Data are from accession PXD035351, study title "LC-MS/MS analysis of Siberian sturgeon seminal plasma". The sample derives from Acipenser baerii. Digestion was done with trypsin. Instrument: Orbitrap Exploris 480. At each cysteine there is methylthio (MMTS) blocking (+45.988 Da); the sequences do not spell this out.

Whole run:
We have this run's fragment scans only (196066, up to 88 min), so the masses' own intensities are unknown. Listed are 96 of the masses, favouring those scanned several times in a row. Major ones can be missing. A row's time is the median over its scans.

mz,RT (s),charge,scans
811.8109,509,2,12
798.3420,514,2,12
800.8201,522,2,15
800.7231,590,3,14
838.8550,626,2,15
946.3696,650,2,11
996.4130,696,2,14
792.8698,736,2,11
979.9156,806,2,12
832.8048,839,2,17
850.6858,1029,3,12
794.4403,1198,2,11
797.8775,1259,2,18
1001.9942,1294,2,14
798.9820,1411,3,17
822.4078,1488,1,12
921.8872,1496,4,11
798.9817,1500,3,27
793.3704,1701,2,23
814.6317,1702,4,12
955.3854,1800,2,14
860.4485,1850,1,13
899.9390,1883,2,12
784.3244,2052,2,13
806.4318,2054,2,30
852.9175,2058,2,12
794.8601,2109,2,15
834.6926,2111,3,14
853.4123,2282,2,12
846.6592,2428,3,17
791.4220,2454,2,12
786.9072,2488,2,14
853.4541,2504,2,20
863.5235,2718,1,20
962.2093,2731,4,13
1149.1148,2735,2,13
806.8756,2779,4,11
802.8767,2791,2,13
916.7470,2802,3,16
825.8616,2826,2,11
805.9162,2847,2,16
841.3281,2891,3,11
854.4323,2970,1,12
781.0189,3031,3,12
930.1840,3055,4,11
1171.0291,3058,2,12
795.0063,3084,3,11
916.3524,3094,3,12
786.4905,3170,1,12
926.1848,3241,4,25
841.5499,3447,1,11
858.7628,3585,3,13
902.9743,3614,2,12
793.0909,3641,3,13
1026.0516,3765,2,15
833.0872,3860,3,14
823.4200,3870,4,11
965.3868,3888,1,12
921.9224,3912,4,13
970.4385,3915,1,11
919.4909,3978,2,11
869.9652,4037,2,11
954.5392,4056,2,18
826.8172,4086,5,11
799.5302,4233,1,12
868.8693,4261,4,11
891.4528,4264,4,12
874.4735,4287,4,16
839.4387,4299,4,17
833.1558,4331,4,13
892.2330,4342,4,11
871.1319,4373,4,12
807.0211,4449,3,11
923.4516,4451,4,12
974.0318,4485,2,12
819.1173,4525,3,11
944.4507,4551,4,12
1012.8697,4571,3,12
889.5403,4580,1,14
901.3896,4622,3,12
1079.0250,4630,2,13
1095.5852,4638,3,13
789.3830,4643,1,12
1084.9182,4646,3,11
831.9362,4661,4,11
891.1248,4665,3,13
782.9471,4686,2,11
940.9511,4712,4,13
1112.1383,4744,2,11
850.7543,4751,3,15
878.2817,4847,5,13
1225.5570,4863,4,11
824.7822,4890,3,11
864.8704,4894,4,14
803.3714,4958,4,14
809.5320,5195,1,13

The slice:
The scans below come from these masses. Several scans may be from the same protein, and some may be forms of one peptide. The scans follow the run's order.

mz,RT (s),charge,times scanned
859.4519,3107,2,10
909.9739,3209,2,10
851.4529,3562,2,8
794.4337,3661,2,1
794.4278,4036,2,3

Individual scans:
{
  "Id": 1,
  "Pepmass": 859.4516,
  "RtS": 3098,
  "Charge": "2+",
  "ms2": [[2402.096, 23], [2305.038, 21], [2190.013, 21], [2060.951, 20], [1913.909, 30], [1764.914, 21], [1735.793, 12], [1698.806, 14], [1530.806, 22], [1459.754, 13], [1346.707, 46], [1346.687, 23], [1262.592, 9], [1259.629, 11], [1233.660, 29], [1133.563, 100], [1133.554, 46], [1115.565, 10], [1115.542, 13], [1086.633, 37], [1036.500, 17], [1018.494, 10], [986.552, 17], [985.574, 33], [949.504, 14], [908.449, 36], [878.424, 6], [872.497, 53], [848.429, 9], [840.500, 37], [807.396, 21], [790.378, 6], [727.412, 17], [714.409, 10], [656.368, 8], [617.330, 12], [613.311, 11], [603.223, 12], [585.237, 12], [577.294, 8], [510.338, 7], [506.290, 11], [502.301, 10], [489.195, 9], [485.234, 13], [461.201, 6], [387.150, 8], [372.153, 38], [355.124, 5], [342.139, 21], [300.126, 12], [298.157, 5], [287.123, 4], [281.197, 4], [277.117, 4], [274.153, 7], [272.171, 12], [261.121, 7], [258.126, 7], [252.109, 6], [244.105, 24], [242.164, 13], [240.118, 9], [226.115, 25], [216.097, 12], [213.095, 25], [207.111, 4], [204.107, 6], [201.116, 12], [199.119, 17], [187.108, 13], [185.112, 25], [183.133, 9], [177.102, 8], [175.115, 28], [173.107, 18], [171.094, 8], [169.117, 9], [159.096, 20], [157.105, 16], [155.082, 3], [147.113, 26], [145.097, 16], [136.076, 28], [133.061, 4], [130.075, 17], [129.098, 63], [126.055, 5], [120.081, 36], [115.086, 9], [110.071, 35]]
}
Assigned peaks:
y1 +K: 147.113
y4 +HLL: 510.338
y8: 872.497
y9 +I: 985.574
y10 +T: 1086.633
y11 +M[+15.9949]: 1233.660
y11(2+): 617.330
b3 +NEQ: 372.153
b4 +L: 485.234
b3-NH3: 355.124
a2: 216.097
immonium H: 110.071
immonium F: 120.081
Peptide: NEQLM[+15.9949]TISAGFHLLK 99%

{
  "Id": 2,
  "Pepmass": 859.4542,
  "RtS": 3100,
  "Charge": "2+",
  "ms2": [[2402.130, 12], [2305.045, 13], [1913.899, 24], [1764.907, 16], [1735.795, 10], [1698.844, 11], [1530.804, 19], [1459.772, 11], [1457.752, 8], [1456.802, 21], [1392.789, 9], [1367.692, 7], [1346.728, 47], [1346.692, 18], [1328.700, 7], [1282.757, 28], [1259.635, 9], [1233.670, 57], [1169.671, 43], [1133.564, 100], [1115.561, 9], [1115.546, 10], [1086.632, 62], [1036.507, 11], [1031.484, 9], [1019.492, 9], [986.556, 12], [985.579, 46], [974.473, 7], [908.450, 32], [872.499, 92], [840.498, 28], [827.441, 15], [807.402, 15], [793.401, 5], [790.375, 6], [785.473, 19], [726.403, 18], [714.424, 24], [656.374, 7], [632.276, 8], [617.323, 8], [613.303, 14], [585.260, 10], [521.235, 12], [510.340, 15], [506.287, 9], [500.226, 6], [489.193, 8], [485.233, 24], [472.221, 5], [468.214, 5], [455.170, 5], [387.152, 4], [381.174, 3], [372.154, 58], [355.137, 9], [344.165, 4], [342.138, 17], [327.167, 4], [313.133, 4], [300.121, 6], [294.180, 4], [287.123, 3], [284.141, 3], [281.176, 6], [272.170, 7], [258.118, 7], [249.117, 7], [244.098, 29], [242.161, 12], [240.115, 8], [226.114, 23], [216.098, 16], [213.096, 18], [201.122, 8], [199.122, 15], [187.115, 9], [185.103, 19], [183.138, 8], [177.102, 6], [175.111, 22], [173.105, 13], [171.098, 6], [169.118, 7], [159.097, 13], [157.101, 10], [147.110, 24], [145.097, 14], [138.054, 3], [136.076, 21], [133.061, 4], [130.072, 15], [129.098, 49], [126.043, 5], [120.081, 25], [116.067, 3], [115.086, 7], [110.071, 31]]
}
The same precursor as scan 1 and at about the same time. Shared peaks include scan 1's b3, b4, y4, y8, y9, y10 and y11.
Assigned peaks:
y4: 510.340
y6 +GF: 714.424
y7 +A: 785.473
y8 +S: 872.499
y9 +I: 985.579
y10 +T: 1086.632
y11 +M[+15.9949]: 1233.670
y12 +L: 1346.728
b3 +NEQ: 372.154
b4 +L: 485.233
b5 +M[+15.9949]: 632.276
y11-CH4SO: 1169.671
y12-CH4SO: 1282.757
y13-H2O: 1456.802
b4-NH3: 468.214
a2: 216.098
immonium H: 110.071
immonium F: 120.081
Peptide: NEQLM[+15.9949]TISAGFHLLK 99%

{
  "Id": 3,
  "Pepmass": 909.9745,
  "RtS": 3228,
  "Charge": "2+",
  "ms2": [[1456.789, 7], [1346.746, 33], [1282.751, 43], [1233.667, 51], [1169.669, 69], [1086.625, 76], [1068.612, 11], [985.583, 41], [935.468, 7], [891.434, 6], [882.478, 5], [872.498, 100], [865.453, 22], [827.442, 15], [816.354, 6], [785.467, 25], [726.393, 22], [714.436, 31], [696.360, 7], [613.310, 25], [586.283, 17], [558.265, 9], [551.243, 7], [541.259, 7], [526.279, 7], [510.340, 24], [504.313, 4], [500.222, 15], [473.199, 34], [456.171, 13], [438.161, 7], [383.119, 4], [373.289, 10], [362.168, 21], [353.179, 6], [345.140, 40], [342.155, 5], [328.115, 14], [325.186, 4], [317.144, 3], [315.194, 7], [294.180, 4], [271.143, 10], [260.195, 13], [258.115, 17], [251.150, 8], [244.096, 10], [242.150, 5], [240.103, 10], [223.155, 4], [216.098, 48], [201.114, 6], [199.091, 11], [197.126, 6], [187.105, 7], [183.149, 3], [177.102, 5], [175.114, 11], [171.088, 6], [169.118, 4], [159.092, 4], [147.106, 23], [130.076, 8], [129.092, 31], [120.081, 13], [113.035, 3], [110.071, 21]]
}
Against scan 2, the neutral mass is about 101.04 Da heavier. Shared peaks include scan 2's y4, y6, y7, y8, y9, y10, y11 and y12. Shifted by that mass: scan 2's b3 to 473.199 (b4 here), b4 to 586.283 (b5 here).
Assigned peaks:
y2 +LK: 260.195
y4 +HL: 510.340
y6 +GF: 714.436
y7 +A: 785.467
y8 +S: 872.498
y9 +I: 985.583
y10 +T: 1086.625
y11 +M[+15.9949]: 1233.667
y12 +L: 1346.746
b2 +TN: 216.098
b3 +E: 345.140
b4 +Q: 473.199
b5 +L: 586.283
y10-H2O: 1068.612
y11-CH4SO: 1169.669
y12-CH4SO: 1282.751
y13-H2O: 1456.789
b3-NH3: 328.115
b4-NH3: 456.171
b7-H2O: 816.354
a3: 317.144
int(HL-CO): 223.155
int(QL): 242.150
int(HL): 251.150
int(GFH): 342.155
immonium H: 110.071
immonium F: 120.081
Peptide: TNEQLM[+15.9949]TISAGFHLLK 99%

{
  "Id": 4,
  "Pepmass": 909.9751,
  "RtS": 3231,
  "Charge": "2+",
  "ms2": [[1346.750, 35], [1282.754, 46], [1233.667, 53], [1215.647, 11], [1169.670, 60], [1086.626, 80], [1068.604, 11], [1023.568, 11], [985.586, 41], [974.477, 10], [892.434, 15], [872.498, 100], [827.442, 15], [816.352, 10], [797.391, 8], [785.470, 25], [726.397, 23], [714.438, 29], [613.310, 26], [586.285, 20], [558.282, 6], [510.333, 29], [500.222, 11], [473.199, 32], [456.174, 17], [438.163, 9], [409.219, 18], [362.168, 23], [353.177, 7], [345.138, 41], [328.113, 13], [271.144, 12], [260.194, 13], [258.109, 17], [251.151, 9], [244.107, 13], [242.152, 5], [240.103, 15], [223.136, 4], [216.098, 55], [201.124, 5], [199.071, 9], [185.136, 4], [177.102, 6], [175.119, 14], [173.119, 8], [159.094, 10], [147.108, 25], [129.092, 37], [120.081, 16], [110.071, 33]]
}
The same precursor as scan 3 and at about the same time. Recurring here: that scan's y4, y6, y7, y8, y9, y10, y11 and y12.
Assigned peaks:
y2 +LK: 260.194
y4 +HL: 510.333
y6 +GF: 714.438
y7 +A: 785.470
y8 +S: 872.498
y9 +I: 985.586
y10 +T: 1086.626
y11 +M[+15.9949]: 1233.667
y12 +L: 1346.750
b2 +TN: 216.098
b3 +E: 345.138
b4 +Q: 473.199
b5 +L: 586.285
y10-H2O: 1068.604
y11-CH4SO: 1169.670
y11-H2O: 1215.647
y12-CH4SO: 1282.754
b2-NH3: 199.071
b3-NH3: 328.113
b4-NH3: 456.174
b7-H2O: 816.352
int(IS): 201.124
int(QL): 242.152
int(HL): 251.151
int(EQ): 258.109
immonium H: 110.071
immonium F: 120.081
Peptide: TNEQLM[+15.9949]TISAGFHLLK 99%

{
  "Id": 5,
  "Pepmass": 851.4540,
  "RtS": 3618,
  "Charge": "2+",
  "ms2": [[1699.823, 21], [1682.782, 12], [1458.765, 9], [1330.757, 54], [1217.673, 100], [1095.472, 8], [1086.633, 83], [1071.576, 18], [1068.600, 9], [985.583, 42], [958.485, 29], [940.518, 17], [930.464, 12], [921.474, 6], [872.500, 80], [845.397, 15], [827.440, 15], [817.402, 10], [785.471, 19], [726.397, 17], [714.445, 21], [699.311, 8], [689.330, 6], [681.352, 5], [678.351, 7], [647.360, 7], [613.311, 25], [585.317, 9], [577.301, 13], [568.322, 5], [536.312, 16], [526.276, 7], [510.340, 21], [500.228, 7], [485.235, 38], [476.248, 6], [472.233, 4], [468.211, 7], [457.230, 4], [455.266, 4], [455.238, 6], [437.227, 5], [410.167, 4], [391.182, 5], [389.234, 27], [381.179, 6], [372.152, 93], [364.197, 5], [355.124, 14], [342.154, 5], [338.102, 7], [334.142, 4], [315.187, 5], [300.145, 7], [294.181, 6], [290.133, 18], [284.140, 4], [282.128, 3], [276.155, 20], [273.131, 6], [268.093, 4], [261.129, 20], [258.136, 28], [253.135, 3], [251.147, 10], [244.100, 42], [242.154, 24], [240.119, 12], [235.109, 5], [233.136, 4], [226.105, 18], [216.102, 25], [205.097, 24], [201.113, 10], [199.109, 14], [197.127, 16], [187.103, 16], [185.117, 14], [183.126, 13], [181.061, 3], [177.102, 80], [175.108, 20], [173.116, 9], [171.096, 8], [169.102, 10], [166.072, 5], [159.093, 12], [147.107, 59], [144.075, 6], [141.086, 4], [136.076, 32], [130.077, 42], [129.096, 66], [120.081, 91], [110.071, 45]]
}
Against scan 1, the neutral mass is about 16.00 Da lighter. Recurring here: scan 1's b3, b4, y4, y8, y9 and y10. Shifted by that mass: scan 1's y11 to 1217.673.
Assigned peaks:
y4: 510.340
y7 +AGF: 785.471
y8 +S: 872.500
y9 +I: 985.583
y10 +T: 1086.633
y11 +M: 1217.673
y12 +L: 1330.757
b3 +NEQ: 372.152
b4 +L: 485.235
b3-NH3: 355.124
b4-NH3: 468.211
b6-H2O: 699.311
int(GFH): 342.154
int(GFHL): 455.238
immonium H: 110.071
immonium F: 120.081
Peptide: NEQLMTISAGFHLLK 99%

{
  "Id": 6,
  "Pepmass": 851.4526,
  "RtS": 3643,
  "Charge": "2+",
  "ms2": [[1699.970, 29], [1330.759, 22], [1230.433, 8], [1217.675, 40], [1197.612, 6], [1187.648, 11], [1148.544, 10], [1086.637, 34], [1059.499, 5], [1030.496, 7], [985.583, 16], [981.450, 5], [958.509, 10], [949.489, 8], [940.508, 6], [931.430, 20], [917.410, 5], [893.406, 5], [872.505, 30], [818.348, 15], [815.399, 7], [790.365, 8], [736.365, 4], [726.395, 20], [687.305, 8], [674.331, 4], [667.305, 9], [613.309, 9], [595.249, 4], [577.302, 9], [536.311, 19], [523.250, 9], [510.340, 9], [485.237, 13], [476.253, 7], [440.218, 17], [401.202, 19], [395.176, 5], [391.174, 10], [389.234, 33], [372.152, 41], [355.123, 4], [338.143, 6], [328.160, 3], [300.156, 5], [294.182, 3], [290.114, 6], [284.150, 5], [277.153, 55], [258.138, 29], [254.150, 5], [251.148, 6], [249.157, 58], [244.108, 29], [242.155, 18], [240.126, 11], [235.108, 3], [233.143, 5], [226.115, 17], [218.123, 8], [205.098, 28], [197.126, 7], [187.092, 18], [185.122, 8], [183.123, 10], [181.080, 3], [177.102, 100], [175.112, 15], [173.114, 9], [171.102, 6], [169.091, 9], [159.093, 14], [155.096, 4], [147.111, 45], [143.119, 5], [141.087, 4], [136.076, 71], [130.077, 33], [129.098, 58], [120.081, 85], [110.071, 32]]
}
Same precursor as scan 5 and at about the same time. Recurring here: scan 5's b3, b4, y4, y8, y9, y10, y11 and y12.
Assigned peaks:
y1 +K: 147.111
y4 +HLL: 510.340
y8: 872.505
y9 +I: 985.583
y10 +T: 1086.637
y11 +M: 1217.675
y12 +L: 1330.759
b3 +NEQ: 372.152
b4 +L: 485.237
b3-NH3: 355.123
immonium H: 110.071
immonium F: 120.081
Peptide: NEQLMTISAGFHLLK 99%

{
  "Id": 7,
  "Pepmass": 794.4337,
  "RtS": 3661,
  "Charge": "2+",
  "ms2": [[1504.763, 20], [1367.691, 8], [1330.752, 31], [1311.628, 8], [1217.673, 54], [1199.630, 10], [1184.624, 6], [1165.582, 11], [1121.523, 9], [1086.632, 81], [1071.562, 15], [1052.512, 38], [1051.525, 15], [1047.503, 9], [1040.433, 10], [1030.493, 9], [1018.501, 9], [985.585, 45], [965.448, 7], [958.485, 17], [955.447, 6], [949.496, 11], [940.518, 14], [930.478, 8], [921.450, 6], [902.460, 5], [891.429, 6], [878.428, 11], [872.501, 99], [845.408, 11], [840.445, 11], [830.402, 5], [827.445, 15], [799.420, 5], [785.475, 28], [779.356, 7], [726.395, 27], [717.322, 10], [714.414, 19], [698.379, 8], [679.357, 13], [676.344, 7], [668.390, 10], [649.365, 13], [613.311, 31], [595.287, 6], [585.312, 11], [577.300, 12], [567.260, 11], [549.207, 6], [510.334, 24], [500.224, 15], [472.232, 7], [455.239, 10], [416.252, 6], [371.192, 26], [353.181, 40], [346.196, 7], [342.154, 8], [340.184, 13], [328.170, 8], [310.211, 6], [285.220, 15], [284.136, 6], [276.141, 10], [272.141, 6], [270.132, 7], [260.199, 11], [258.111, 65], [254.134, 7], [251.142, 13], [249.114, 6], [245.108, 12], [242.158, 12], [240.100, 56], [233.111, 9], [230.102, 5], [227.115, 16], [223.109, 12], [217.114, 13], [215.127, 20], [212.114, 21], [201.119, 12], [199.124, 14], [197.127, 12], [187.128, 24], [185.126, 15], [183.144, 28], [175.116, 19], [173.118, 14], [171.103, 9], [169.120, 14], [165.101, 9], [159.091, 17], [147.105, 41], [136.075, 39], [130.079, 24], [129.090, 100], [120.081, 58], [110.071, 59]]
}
Compared with scan 6, this peptide measures about 114.04 Da lighter. The peaks in common include that scan's y4, y8, y9, y10, y11 and y12. Shifted by that mass: scan 6's b3 to 258.111 (b2 here), b4 to 371.192 (b3 here).
Assigned peaks:
y2 +LK: 260.199
y4 +HL: 510.334
y7 +AGF: 785.475
y8 +S: 872.501
y9 +I: 985.585
y10 +T: 1086.632
y11 +M: 1217.673
y12 +L: 1330.752
b2 +EQ: 258.111
b3 +L: 371.192
b2-H2O: 240.100
b3-H2O: 353.181
b12-NH3: 1311.628
int(GFH): 342.154
int(GFHL): 455.239
immonium H: 110.071
immonium F: 120.081
Peptide: EQLMTISAGFHLLK 99%

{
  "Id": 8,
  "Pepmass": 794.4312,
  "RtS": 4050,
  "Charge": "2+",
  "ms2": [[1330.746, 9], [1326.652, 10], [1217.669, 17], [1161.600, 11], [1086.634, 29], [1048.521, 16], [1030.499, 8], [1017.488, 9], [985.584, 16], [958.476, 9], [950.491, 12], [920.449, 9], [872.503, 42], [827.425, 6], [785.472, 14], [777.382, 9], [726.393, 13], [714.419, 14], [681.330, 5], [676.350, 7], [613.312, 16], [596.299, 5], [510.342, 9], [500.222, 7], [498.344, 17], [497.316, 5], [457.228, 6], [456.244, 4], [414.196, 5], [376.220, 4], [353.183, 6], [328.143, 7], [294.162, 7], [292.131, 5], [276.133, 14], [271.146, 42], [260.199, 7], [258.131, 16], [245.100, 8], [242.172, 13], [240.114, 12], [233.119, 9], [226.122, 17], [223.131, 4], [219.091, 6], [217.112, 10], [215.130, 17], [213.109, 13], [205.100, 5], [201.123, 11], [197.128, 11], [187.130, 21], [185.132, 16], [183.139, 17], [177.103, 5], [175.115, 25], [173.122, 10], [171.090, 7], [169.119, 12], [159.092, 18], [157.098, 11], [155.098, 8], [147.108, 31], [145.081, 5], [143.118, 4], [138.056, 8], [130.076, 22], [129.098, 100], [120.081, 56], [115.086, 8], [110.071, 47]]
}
The same precursor as scan 7, but 6 min later. Recurring here: scan 7's y2, y4, y7, y8, y9, y10, y11 and y12.
Assigned peaks:
y2 +LK: 260.199
y4 +HL: 510.342
y6 +GF: 714.419
y7 +A: 785.472
y8 +S: 872.503
y9 +I: 985.584
y10 +T: 1086.634
y11 +M: 1217.669
y12 +L: 1330.746
b3-H2O: 353.183
int(AGF): 276.133
immonium H: 110.071
immonium F: 120.081
Peptide: EQLMTISAGFHLLK 99%

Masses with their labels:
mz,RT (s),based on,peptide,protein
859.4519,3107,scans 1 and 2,NEQLM[+15.9949]TISAGFHLLK,Serum albumin 2 (A0A662YVA5)
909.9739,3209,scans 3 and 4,TNEQLM[+15.9949]TISAGFHLLK,Serum albumin 2 (A0A662YVA5)
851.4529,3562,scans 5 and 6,NEQLMTISAGFHLLK,Serum albumin 2 (A0A662YVA5)
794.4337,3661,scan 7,EQLMTISAGFHLLK,Serum albumin 2 (A0A662YVA5)
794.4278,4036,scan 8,EQLMTISAGFHLLK,Serum albumin 2 (A0A662YVA5)

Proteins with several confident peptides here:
- Scans 1, 2, 3, 4, 5, 6, 7 and 8: 3 peptides of Serum albumin 2 (EOD39_11471, A0A662YVA5, Acipenser ruthenus). These scans cover residues 604-619 of its 690 residues.